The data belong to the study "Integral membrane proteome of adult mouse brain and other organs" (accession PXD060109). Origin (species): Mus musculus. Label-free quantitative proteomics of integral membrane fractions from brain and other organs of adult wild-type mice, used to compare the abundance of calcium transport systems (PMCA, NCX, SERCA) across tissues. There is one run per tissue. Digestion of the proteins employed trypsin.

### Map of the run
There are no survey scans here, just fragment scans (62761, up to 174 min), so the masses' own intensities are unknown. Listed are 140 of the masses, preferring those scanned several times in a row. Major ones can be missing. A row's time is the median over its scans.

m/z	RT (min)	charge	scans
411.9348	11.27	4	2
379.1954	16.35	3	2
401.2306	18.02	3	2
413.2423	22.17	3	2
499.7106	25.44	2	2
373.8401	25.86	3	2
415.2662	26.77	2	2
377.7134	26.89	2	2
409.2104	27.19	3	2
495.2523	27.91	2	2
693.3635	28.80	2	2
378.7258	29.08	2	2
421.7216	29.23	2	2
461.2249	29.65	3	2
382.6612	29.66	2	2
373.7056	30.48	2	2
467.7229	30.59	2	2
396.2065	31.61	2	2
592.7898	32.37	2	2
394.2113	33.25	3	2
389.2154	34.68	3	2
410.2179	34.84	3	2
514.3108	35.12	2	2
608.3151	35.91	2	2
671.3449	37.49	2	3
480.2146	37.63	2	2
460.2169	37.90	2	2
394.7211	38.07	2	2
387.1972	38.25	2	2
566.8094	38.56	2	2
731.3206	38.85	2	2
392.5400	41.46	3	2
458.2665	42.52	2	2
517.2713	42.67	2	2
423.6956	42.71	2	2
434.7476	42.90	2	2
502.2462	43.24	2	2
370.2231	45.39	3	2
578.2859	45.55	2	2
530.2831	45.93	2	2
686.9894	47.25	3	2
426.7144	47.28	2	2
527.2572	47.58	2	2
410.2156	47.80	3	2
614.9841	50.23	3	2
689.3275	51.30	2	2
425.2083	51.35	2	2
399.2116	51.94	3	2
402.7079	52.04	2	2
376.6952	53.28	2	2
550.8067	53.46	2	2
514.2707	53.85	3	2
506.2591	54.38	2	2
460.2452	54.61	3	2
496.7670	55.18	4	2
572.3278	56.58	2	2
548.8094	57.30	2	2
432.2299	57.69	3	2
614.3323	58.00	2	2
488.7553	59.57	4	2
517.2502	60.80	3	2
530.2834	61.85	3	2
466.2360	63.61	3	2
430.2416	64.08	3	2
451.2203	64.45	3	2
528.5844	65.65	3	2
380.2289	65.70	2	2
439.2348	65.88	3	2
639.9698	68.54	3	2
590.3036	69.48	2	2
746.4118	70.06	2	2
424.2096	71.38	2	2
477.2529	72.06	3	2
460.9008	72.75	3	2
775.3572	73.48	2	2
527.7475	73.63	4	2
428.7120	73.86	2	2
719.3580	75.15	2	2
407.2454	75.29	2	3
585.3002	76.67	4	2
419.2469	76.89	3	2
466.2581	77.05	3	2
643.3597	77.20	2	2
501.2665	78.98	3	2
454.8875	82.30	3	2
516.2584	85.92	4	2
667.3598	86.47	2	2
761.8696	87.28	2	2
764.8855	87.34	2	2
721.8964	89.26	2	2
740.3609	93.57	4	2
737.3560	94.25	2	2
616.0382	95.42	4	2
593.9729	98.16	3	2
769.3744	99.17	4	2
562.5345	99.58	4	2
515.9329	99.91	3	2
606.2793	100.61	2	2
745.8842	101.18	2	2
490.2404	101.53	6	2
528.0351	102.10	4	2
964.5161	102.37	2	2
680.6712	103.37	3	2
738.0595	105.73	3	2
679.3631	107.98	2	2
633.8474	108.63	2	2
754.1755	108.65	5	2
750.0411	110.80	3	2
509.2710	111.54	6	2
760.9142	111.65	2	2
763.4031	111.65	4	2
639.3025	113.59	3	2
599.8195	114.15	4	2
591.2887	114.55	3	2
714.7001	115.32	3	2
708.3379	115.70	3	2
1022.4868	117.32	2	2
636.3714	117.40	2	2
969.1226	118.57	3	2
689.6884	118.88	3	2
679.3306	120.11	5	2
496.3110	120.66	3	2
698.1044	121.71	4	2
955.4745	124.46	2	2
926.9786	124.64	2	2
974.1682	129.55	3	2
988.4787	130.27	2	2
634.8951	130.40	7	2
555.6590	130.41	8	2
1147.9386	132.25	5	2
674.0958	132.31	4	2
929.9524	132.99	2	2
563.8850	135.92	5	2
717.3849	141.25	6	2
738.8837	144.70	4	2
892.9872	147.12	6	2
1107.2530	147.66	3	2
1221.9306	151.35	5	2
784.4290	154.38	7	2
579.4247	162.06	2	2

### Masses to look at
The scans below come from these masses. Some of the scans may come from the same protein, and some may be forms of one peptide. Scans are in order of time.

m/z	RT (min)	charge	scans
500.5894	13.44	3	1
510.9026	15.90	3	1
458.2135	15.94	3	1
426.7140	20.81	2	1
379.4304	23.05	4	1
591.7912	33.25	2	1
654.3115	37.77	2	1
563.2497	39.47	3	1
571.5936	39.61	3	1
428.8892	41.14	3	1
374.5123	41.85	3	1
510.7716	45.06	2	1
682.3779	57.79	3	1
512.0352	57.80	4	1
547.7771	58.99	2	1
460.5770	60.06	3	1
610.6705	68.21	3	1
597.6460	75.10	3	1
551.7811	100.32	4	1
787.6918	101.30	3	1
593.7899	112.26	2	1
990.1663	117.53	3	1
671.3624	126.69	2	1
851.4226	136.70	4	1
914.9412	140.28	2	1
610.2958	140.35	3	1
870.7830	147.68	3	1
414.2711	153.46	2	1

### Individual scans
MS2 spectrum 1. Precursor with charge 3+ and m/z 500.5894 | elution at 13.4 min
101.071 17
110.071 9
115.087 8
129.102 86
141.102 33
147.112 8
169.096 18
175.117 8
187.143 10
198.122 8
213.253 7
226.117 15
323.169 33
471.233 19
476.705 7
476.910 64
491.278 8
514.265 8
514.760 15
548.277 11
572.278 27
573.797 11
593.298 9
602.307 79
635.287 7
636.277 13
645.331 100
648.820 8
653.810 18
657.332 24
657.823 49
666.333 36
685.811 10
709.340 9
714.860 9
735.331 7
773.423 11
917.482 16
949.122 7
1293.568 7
Identified fragments:
y1	175.117
y5	548.277
y6	645.331
y6++	323.169
y7	773.423
y9	917.482
y11++	573.797
y12++	602.307
y13++	666.333
y14++	714.860
y14+++	476.910
b2	169.096
y10-H2O++	514.265
y10-NH3++	514.760
y12-H2O++	593.298
y13-H2O++	657.332
y13-NH3++	657.823
a2	141.102
int. PQ-CO	198.122
int. PQ	226.117
Imm-Q	101.071
Best match: APQGTQGSKPAQSSR
Probability: 0.99

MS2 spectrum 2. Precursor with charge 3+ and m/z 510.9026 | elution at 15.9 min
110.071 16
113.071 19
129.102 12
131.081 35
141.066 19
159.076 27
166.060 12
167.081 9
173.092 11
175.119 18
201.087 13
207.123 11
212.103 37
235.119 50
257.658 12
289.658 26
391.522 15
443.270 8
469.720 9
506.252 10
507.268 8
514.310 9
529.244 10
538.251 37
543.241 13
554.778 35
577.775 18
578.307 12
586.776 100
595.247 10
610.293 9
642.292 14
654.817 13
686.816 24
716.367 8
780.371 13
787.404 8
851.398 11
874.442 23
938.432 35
Identified fragments:
y1	175.119
y4	507.268
y5	578.307
y5++	289.658
y7	780.371
y8	851.398
y9	938.432
y9++	469.720
y10++	538.251
y11++	586.776
y13++	686.816
b2	159.076
y4-CH4SO	443.270
y5-CH4SO	514.310
y5-CH4SO++	257.658
y7-CH4SO	716.367
y8-CH4SO	787.404
y9-CH4SO	874.442
y10-CH4SO++	506.252
y10-H2O++	529.244
y11-CH4SO++	554.778
y11-H2O++	577.775
y12-H2O++	642.292
y13-CH4SO++	654.817
b2-H2O	141.066
b3-H2O	212.103
a2	131.081
int. TA	173.092
int. AE	201.087
int. PH-CO	207.123
int. PH	235.119
int. PHSASD	595.247
Imm-H	110.071
Best match: GTAEPHSASDAGM[Oxidation]KR
Probability: 0.99

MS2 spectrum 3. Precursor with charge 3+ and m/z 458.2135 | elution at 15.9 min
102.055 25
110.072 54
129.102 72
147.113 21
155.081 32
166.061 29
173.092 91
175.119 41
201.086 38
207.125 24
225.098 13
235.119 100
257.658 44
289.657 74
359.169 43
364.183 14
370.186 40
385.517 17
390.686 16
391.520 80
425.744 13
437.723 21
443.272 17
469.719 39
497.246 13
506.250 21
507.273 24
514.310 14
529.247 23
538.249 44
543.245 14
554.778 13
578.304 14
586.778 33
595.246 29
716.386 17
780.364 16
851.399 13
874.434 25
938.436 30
Against scan 2, the neutral mass is about 158.07 Da lighter. Recurring here: scan 2's y5, y5++, y7, y8, y9, y9++, y10++ and y11++.
Identified fragments:
y1	175.119
y4	507.273
y5	578.304
y5++	289.657
y7	780.364
y7++	390.686
y8	851.399
y9	938.436
y9++	469.719
y10++	538.249
y10+++	359.169
y11++	586.778
y11+++	391.520
b2	201.086
y4-CH4SO	443.272
y5-CH4SO	514.310
y5-CH4SO++	257.658
y9-CH4SO	874.434
y9-CH4SO++	437.723
y10-CH4SO++	506.250
y10-H2O++	529.247
y11-CH4SO++	554.778
a2	173.092
int. PH-CO	207.125
int. HS	225.098
int. PH	235.119
int. PHSASD	595.246
Imm-E	102.055
Imm-H	110.072
Best match: AEPHSASDAGM[Oxidation]KR
Probability: 0.99

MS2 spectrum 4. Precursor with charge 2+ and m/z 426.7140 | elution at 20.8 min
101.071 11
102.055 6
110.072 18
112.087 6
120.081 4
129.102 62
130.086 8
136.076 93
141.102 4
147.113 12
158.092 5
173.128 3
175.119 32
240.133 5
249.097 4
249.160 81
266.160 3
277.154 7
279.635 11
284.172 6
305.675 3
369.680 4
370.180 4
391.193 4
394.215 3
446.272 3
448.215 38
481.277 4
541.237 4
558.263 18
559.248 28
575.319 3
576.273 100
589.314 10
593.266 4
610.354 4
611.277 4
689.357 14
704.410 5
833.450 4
Identified fragments:
y1	175.119
y3	391.193
y4	448.215
y5	576.273
y6	689.357
b2	277.154
y1-NH3	158.092
y5-H2O	558.263
y5-NH3	559.248
y5-H2O++	279.635
a2	249.160
Imm-Q	101.071
Imm-E	102.055
Imm-R-NH3	112.087
Imm-Y	136.076
Best match: YIQGSER
Probability: 0.99

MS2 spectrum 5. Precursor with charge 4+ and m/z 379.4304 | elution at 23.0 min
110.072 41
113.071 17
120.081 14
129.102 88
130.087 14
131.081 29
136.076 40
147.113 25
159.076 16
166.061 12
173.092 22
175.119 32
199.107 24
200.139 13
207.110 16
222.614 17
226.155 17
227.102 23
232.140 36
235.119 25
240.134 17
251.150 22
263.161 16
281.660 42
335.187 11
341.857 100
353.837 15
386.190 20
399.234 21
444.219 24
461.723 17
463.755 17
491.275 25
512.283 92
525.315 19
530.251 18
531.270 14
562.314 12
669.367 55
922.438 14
Against scan 2, the neutral mass is about 15.99 Da lighter. Recurring here: that scan's b2 and y1. Shifted by that mass, divided by the ion's charge: that scan's y4 to 491.275, y5 to 562.314, y5++ to 281.660, y9 to 922.438, y9++ to 461.723.
Identified fragments:
y1	175.119
y4	491.275
y5	562.314
y5++	281.660
y9	922.438
y9++	461.723
y10++	530.251
y10+++	353.837
y11+++	386.190
b2	159.076
a2	131.081
Imm-H	110.072
Best match: GTAEPHSASDAGMKR
Probability: 0.99

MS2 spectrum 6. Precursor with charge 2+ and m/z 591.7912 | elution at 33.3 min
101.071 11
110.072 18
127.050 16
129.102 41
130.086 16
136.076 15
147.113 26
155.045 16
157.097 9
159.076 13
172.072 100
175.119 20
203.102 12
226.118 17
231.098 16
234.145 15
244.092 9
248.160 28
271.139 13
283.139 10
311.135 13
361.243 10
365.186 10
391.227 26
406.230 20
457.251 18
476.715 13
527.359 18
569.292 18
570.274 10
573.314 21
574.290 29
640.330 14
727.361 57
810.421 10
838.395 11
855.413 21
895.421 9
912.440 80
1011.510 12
Identified fragments:
y1	147.113
y2	248.160
y4	406.230
y5	569.292
y6	640.330
y7	727.361
y8	855.413
y9	912.440
y10	1011.510
b2	172.072
b3	271.139
y1-H2O	129.102
y1-NH3	130.086
y8-NH3	838.395
y9-NH3	895.421
b2-NH3	155.045
b4-NH3	311.135
int. VG	157.097
int. SA	159.076
Imm-Q	101.071
Imm-Y	136.076
Best match: GNVGQSAYSATK
Probability: 0.99

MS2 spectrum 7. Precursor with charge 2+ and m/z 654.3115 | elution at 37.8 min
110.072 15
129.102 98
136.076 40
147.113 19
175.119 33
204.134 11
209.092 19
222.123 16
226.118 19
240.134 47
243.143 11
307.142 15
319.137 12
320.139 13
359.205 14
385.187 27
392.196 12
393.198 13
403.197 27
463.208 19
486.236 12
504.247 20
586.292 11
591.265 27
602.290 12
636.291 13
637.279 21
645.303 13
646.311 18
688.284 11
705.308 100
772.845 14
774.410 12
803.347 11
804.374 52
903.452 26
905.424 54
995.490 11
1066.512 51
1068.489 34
Identified fragments:
y1	175.119
y3	463.208
y4	591.265
y5	705.308
y6	804.374
y7	905.424
y8	1068.489
b2	240.134
b3	403.197
b4	504.247
y5-NH3	688.284
b2-H2O	222.123
b3-H2O	385.187
b4-H2O	486.236
b5-NH3	586.292
parent-H2O++	645.303
Imm-Y	136.076
Best match: [Gln->pyro-Glu]-QKYTVNQC[Carbamidomethyl]QR
Probability: 0.99

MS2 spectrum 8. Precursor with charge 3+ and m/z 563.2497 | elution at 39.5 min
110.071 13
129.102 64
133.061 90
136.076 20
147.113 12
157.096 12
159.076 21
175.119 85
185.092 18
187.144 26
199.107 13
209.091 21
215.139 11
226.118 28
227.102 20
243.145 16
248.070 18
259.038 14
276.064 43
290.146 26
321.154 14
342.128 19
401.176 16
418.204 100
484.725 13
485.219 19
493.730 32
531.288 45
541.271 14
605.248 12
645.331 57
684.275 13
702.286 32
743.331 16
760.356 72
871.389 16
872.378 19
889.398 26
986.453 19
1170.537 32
Identified fragments:
y1	175.119
y2	290.146
y3	418.204
y4	531.288
y5	645.331
y6	760.356
y7	889.398
y8	986.453
y8++	493.730
y10	1170.537
b2	276.064
b6	702.286
y3-NH3	401.176
y6-NH3	743.331
y7-H2O	871.389
y7-NH3	872.378
y8-H2O++	484.725
y8-NH3++	485.219
b6-H2O	684.275
a2	248.070
int. PS-CO	157.096
int. PS	185.092
int. PE-CO	199.107
int. PE-H2O	209.091
int. PE	227.102
int. NK	243.145
int. PED	342.128
Best match: DC[Carbamidomethyl]NKPSPEDNIQDR
Probability: 0.99

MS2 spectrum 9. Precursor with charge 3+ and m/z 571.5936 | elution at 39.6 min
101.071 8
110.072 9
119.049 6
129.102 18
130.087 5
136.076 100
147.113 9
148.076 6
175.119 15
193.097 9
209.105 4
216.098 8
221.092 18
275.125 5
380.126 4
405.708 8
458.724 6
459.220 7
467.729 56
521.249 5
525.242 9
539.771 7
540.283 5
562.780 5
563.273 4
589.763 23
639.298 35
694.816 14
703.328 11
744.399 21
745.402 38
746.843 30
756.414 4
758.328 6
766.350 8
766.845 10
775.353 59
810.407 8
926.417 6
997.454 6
Identified fragments:
y1	175.119
y4	521.249
y7++	467.729
y8++	525.242
y9++	589.763
y10++	639.298
y11++	703.328
y12++	746.843
y13++	775.353
b2	221.092
y7-H2O++	458.724
y7-NH3++	459.220
y11-NH3++	694.816
y13-H2O++	766.350
y13-NH3++	766.845
a2	193.097
int. SQ	216.098
Imm-Q	101.071
Imm-Y	136.076
Best match: YGSQVEDQREC[Carbamidomethyl]VSR
Probability: 0.99

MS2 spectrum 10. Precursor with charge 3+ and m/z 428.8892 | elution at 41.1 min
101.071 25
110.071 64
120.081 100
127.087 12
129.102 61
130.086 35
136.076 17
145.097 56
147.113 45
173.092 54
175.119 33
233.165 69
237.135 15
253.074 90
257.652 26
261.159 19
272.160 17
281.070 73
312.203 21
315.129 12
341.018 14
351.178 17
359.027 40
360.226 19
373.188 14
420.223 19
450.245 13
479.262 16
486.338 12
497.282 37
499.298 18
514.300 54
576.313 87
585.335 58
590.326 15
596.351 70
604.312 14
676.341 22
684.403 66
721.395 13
Identified fragments: nothing assigned
Best match: not identified

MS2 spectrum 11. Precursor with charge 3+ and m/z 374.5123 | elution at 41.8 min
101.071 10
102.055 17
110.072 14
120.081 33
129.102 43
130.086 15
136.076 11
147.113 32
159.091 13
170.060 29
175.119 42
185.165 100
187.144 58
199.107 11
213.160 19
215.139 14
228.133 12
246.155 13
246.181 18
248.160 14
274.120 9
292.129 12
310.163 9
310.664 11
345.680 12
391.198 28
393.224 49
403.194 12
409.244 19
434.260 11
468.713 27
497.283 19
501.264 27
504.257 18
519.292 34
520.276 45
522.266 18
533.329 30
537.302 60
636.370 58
Identified fragments:
y1	175.119
Imm-E	102.055
Imm-H	110.072
Imm-Y	136.076
Best match: DTEYSHLTR
Probability: 0.55

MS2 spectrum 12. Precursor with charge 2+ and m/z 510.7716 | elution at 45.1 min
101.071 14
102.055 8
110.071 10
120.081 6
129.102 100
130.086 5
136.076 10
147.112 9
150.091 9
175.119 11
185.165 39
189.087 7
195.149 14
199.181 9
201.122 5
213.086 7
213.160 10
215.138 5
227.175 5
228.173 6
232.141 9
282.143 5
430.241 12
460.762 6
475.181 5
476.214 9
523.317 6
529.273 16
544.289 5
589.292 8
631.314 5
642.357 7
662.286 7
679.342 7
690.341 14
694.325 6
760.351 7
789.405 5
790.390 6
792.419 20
Identified fragments: nothing assigned
Best match: unknown

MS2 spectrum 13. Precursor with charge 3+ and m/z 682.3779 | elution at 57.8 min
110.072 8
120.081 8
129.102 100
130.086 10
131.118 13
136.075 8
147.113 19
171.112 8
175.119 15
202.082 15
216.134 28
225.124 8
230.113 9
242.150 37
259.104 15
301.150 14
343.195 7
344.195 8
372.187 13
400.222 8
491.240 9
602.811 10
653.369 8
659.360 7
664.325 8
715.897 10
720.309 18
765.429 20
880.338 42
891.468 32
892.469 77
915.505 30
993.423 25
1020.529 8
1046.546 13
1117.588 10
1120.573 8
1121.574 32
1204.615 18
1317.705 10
Identified fragments:
y1	147.113
y9	1046.546
y10	1117.588
y11	1204.615
y11++	602.811
y12	1317.705
y12++	659.360
y13++	715.897
y14++	765.429
y17++	915.505
y18+++	653.369
b2	216.134
y1-H2O	129.102
y1-NH3	130.086
int. SNV	301.150
int. QTI	343.195
int. EKN	372.187
int. SNVV	400.222
Best match: SKSNVVLLSAGEKNEQTIK
Probability: 0.90

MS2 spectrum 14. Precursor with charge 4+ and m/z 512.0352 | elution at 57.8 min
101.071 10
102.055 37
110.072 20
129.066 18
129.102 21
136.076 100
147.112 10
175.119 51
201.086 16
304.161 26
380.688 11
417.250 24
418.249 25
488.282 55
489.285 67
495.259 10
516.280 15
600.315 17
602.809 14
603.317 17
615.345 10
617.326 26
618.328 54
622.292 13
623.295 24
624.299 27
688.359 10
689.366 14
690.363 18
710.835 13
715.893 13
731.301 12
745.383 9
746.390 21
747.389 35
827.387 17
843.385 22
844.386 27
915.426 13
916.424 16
Same neutral mass as scan 13, in a different charge state and at about the same time. The peaks in common include scan 13's y1, y11++ and y13++.
Identified fragments:
y1	147.112
y8++	495.259
y11++	602.809
y13++	715.893
b5	516.280
b6	615.345
y1-H2O	129.102
Imm-Q	101.071
Imm-E	102.055
Best match: SKSNVVLLSAGEKNEQTIK
Probability: 0.90
Probable second peptide in the scan: IGGHGAEYGAEALER/3 at m/z 510.58, with y1 175.119, y2 304.161, y4 488.282, y5 617.326, b7 622.292, y6 688.359, y7 745.383

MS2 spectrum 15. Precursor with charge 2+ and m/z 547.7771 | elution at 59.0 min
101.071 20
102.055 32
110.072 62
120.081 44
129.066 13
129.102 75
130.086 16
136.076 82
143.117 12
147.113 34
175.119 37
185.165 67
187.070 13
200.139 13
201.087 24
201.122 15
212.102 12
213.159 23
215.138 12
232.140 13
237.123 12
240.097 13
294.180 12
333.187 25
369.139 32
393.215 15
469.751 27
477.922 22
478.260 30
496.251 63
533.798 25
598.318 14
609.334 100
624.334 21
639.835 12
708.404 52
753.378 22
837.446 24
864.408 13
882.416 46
Identified fragments:
y1	175.119
y2	232.140
y3	333.187
y4	496.251
y5	609.334
y6	708.404
y7	837.446
b2	187.070
b3-H2O	240.097
b4-H2O	369.139
a1	102.055
int. GA-CO	101.071
int. GA	129.066
int. VL-CO	185.165
int. AE	201.087
int. VL	213.159
Imm-Y	136.076
Best match: EGAEVLYTGR
Probability: 0.99

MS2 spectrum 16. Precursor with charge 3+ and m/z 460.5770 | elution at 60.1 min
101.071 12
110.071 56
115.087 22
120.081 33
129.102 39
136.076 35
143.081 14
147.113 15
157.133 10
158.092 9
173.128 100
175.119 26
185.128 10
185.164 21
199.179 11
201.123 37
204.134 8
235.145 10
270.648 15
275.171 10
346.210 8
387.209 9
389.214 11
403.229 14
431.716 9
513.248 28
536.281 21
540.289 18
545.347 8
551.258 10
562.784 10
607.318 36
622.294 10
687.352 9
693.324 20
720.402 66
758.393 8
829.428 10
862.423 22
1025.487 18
Identified fragments:
y1	175.119
y7	862.423
y7++	431.716
y8	1025.487
y8++	513.248
y9++	562.784
b2	143.081
y1-NH3	158.092
a2	115.087
Imm-Y	136.076
Best match: AALVYSDDKLER
Probability: 0.99

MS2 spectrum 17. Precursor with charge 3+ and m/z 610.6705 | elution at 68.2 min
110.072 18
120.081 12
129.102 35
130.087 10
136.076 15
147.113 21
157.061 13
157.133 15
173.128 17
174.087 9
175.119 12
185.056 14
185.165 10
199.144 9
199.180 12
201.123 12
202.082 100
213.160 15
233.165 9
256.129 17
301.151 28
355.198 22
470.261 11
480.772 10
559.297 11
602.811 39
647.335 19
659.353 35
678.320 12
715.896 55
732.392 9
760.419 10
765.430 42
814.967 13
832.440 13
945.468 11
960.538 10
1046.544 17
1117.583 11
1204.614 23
Relative to scan 14, the neutral mass is about 215.12 Da lighter. Shared peaks include scan 14's y1, y11++ and y13++. Moved by the same mass: that scan's b5 to 301.151 (b3 here).
Identified fragments:
y1	147.113
y6	732.392
y9	1046.544
y10	1117.583
y10++	559.297
y11	1204.614
y11++	602.811
y12++	659.353
y13++	715.896
y14++	765.430
y15++	814.967
b2	202.082
b3	301.151
y1-H2O	129.102
y1-NH3	130.087
b2-NH3	185.056
a2	174.087
int. LS-CO	173.128
int. VL-CO	185.165
int. VV	199.144
int. LS	201.123
int. VL	213.160
Best match: SNVVLLSAGEKNEQTIK
Probability: 0.99

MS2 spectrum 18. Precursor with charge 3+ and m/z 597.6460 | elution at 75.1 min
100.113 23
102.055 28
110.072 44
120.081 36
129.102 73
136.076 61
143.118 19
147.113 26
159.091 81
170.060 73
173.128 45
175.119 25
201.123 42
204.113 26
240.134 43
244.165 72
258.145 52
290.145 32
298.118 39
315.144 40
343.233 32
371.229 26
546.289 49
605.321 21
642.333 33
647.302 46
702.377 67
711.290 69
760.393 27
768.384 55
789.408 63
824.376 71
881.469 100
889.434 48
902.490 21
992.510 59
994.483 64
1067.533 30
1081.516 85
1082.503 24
Identified fragments:
y1	147.113
y2	244.165
y5	546.289
y7	702.377
y8	789.408
y9	902.490
b5	647.302
b6	760.393
b7	889.434
y1-H2O	129.102
int. LSG-H2O	240.134
int. LSG	258.145
Imm-E	102.055
Best match: M[Oxidation]KEEIIELSGVSSQPK
Probability: 0.99

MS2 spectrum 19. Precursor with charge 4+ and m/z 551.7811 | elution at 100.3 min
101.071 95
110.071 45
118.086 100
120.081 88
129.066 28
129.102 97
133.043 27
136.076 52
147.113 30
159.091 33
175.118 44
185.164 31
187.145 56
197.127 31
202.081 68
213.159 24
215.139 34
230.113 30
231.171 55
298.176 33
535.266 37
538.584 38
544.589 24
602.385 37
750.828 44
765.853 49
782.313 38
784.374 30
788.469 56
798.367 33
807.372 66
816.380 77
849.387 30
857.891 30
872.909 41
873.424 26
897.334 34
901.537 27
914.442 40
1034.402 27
Identified fragments:
y1	118.086
y2	231.171
b6	782.313
b7	897.334
b8	1034.402
b13++	765.853
b14++	816.380
b14+++	544.589
b15++	872.909
y2-H2O	213.159
b14-H2O++	807.372
b16-H2O++	914.442
Imm-Q	101.071
Imm-H	110.071
Imm-F	120.081
Best match: TM[Oxidation]DRFDDHKGPTITLTQIV
Probability: 0.90

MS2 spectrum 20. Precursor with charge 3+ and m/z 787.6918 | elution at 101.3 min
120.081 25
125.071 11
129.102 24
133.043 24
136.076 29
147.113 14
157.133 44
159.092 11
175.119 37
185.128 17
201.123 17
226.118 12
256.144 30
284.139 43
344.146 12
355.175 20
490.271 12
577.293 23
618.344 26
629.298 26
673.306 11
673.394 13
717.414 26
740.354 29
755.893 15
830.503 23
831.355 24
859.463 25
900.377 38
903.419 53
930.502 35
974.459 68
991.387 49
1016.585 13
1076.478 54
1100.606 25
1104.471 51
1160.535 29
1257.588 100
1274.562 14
Identified fragments:
y1	175.119
y5	577.293
y6	740.354
y7	903.419
y8	974.459
y9	1160.535
y10	1257.588
y10++	629.298
b9	831.355
b10	991.387
b11	1104.471
a11	1076.478
int. TV	201.123
int. PW-CO	256.144
int. PW	284.139
int. PWA	355.175
Imm-C(cam)	133.043
Imm-Y	136.076
Imm-W	159.092
Best match: SGAGREDSAC[Carbamidomethyl]IPWAYYSTVDR
Probability: 0.99

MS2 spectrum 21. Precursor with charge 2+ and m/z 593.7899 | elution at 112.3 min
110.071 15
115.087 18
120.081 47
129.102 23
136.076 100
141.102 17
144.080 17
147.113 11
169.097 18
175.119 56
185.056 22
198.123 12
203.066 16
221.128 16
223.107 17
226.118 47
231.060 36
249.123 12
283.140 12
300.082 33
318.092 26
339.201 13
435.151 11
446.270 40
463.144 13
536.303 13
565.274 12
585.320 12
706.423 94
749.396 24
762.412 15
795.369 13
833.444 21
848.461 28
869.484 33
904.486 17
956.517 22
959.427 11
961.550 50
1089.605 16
Identified fragments:
y1	175.119
y4	446.270
y6	706.423
y7	869.484
y8	956.517
b2	231.060
b3	318.092
b3-H2O	300.082
b4-H2O	463.144
a2	203.066
Imm-F	120.081
Imm-Y	136.076
Best match: DDSYLFSLAR
Probability: 0.99

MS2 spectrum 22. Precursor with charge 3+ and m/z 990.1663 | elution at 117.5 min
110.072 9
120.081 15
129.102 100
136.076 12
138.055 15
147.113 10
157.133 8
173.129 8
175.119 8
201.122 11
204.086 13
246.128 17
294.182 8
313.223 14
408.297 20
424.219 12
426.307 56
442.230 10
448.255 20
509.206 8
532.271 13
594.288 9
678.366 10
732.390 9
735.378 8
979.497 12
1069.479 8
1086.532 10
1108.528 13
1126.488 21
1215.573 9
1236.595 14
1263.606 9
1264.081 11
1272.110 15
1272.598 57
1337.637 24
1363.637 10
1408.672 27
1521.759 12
Identified fragments:
y1	147.113
y2	294.182
y6	735.378
y9	1086.532
y10	1215.573
b3	313.223
b4	426.307
y1-H2O	129.102
b4-H2O	408.297
a2	157.133
Imm-H	110.072
Imm-F	120.081
Imm-Y	136.076
Best match: ALKLPSTGEGTQFYLFEHVDNAQQFK
Probability: 0.90

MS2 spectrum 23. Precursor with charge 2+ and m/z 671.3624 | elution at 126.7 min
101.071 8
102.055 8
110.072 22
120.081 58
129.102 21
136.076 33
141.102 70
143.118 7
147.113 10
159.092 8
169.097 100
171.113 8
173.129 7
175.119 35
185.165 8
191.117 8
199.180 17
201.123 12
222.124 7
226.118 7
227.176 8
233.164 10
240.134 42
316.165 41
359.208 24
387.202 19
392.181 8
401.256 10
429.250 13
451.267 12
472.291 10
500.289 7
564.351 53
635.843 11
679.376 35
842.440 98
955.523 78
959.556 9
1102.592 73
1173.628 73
Identified fragments:
y1	175.119
y3	451.267
y4	564.351
y5	679.376
y6	842.440
y7	955.523
y8	1102.592
y9	1173.628
y10++	635.843
b2	169.097
b3	240.134
b4	387.202
b5	500.289
b3-H2O	222.124
a2	141.102
a4	359.208
a5	472.291
int. PAF	316.165
int. LYD	392.181
int. PAFL	429.250
Imm-F	120.081
Imm-Y	136.076
Best match: APAFLYDIYLR
Probability: 0.99

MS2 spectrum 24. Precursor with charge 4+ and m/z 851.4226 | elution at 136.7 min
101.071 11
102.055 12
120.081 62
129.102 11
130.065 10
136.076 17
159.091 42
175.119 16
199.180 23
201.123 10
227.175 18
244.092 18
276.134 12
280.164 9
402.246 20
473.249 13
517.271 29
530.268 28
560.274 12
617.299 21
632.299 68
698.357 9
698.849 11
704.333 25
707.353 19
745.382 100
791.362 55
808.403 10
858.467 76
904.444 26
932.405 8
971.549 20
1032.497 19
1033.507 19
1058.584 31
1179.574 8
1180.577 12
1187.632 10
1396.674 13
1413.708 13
Identified fragments:
y1	175.119
y3	402.246
y4	517.271
y5	632.299
y6	745.382
y7	858.467
y8	971.549
y9	1058.584
y10	1187.632
b11	1413.708
b11++	707.353
b2-H2O++	120.081
b11-NH3	1396.674
b11-H2O++	698.357
b11-NH3++	698.849
a1	101.071
int. LL-CO	199.180
int. TV	201.123
int. LL	227.175
int. EN	244.092
int. PTVFD	560.274
Imm-E	102.055
Imm-Y	136.076
Best match: QKDVDKEFYLFPTVFDENESLLLDDNIR
Probability: 0.90

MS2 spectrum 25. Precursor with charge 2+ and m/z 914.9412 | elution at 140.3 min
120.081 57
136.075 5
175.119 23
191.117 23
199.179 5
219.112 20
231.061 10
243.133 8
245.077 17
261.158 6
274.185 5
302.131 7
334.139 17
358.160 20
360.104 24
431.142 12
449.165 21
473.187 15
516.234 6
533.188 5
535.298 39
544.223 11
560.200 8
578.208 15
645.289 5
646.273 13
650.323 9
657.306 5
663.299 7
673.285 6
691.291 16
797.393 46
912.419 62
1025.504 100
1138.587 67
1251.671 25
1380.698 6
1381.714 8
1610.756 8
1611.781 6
Identified fragments:
y1	175.119
y2	274.185
y4	535.298
y5	650.323
y6	797.393
y7	912.419
y8	1025.504
y9	1138.587
y10	1251.671
y13	1610.756
b2	219.112
b3	334.139
b4	449.165
b5	578.208
b6	691.291
b5-H2O	560.200
b6-H2O	673.285
a2	191.117
a6	663.299
int. DD	231.061
int. EL	243.133
int. DE	245.077
int. DEL	358.160
int. DDE	360.104
int. ADDE	431.142
int. DDEL	473.187
Imm-F	120.081
Best match: FADDELIIDFDNFVR
Probability: 0.99

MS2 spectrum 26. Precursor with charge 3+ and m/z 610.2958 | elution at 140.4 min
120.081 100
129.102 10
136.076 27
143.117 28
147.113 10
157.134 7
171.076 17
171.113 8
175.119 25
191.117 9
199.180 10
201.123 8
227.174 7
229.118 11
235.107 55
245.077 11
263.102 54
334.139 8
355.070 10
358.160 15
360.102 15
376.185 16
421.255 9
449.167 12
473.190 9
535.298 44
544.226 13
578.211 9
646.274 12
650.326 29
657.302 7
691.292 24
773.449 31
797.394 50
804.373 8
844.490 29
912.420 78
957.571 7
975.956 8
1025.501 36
The same neutral mass as scan 25, in a different charge state and at about the same time. Shared peaks include scan 25's b5, b6, y1, y4, y5, y6, y7 and y8.
Identified fragments:
y1	175.119
y3	421.255
y4	535.298
y5	650.326
y6	797.394
y7	912.420
y8	1025.501
b3	334.139
b4	449.167
b5	578.211
b6	691.292
b7	804.373
a2	191.117
int. LI-CO	199.180
int. ID-CO	201.123
int. LI	227.174
int. ID	229.118
int. DF-CO	235.107
int. DE	245.077
int. DF	263.102
int. DEL	358.160
int. DDE	360.102
int. IDF	376.185
int. DDEL	473.190
Imm-F	120.081
Best match: FADDELIIDFDNFVR
Probability: 0.98

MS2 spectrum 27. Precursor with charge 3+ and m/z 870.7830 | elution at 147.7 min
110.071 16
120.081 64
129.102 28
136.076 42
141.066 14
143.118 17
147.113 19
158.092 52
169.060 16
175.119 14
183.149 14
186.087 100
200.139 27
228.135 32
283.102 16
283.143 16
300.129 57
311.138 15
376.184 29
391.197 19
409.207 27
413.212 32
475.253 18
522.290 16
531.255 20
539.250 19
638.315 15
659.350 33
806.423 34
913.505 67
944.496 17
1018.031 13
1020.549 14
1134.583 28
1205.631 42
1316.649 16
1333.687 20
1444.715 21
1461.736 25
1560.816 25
Identified fragments:
y1	147.113
y3	409.207
y4	522.290
y5	659.350
y6	806.423
y8	1020.549
y9	1134.583
y10	1205.631
y11	1333.687
y12	1461.736
y13	1560.816
y16++	944.496
y17++	1018.031
b2	186.087
b3	300.129
b4	413.212
y1-H2O	129.102
y3-H2O	391.197
y11-NH3	1316.649
y12-NH3	1444.715
b2-NH3	169.060
b3-NH3	283.102
a2	158.092
int. NL-CO	200.139
int. NL	228.135
int. YF-CO	283.143
int. YF	311.138
int. FLD	376.184
int. FLDV	475.253
int. YFLD	539.250
Imm-H	110.071
Imm-F	120.081
Imm-Y	136.076
Best match: NANLYFLDVVQQANTIFHLFDK
Probability: 0.99

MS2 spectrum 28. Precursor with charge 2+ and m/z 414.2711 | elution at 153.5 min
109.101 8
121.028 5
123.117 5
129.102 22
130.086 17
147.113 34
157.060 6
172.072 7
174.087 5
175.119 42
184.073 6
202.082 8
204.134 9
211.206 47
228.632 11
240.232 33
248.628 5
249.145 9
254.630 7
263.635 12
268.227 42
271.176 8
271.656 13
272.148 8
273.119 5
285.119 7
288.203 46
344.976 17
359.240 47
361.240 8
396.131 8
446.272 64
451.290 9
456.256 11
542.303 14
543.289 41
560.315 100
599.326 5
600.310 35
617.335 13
Identified fragments: nothing assigned
Best match: not identified

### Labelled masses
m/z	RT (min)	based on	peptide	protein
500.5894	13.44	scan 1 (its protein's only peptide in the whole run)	APQGTQGSKPAQSSR	Uncharacterized protein C1orf198 homolog (Q8C3W1) (rests on one peptide)
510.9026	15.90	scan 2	GTAEPHSASDAGM[Oxidation]KR	Abhd12
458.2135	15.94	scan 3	AEPHSASDAGM[Oxidation]KR	Abhd12
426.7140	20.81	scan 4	YIQGSER	Npr3
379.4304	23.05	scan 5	GTAEPHSASDAGMKR	Abhd12
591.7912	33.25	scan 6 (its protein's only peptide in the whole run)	GNVGQSAYSATK	Cbr4 (rests on one peptide)
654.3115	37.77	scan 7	[Gln->pyro-Glu]-QKYTVNQC[Carbamidomethyl]QR	Cp
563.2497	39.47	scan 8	DC[Carbamidomethyl]NKPSPEDNIQDR	Cp
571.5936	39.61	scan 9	YGSQVEDQREC[Carbamidomethyl]VSR	Igf1r
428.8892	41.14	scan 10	unlabelled	-
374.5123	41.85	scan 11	DTEYSHLTR (uncertain)	Npr3, if the peptide is right
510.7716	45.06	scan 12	unlabelled	-
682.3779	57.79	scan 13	SKSNVVLLSAGEKNEQTIK	Ms4a1
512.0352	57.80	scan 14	SKSNVVLLSAGEKNEQTIK	Ms4a1
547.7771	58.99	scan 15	EGAEVLYTGR	Ggt5
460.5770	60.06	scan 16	AALVYSDDKLER	Npr3
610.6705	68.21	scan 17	SNVVLLSAGEKNEQTIK	Ms4a1
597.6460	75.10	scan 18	M[Oxidation]KEEIIELSGVSSQPK	Ms4a1
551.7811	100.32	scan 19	TM[Oxidation]DRFDDHKGPTITLTQIV	Atp6ap1
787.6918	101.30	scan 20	SGAGREDSAC[Carbamidomethyl]IPWAYYSTVDR	Cp
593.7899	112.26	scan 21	DDSYLFSLAR	Npr3
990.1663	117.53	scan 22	ALKLPSTGEGTQFYLFEHVDNAQQFK	Hmox2
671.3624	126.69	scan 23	APAFLYDIYLR	Far1
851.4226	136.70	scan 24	QKDVDKEFYLFPTVFDENESLLLDDNIR	Cp
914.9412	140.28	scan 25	FADDELIIDFDNFVR	Capn2
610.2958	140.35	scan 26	FADDELIIDFDNFVR	Capn2
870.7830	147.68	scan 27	NANLYFLDVVQQANTIFHLFDK	Exoc5
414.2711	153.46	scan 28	unlabelled	-

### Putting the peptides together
- Scans 2, 3 and 5: 2 peptides of Lysophosphatidylserine lipase ABHD12 (Abhd12, Q99LR1). These scans cover residues 46-60 of its 398 residues.
- Scans 4, 16 and 21: 3 peptides of Atrial natriuretic peptide receptor 3 (Npr3, P70180). These scans cover residues 57-66, 195-206 and 245-251 of its 536 residues. Scan 11 may belong here too.
- Scans 7, 8, 20 and 24: 4 peptides of Ceruloplasmin (Cp, Q61147). These scans cover residues 355-368, 566-593, 706-715 and 860-880 of its 1061 residues.
- Scans 13, 14, 17 and 18: 3 peptides of B-lymphocyte antigen CD20 (Ms4a1, P19437). These scans cover residues 217-251 of its 291 residues.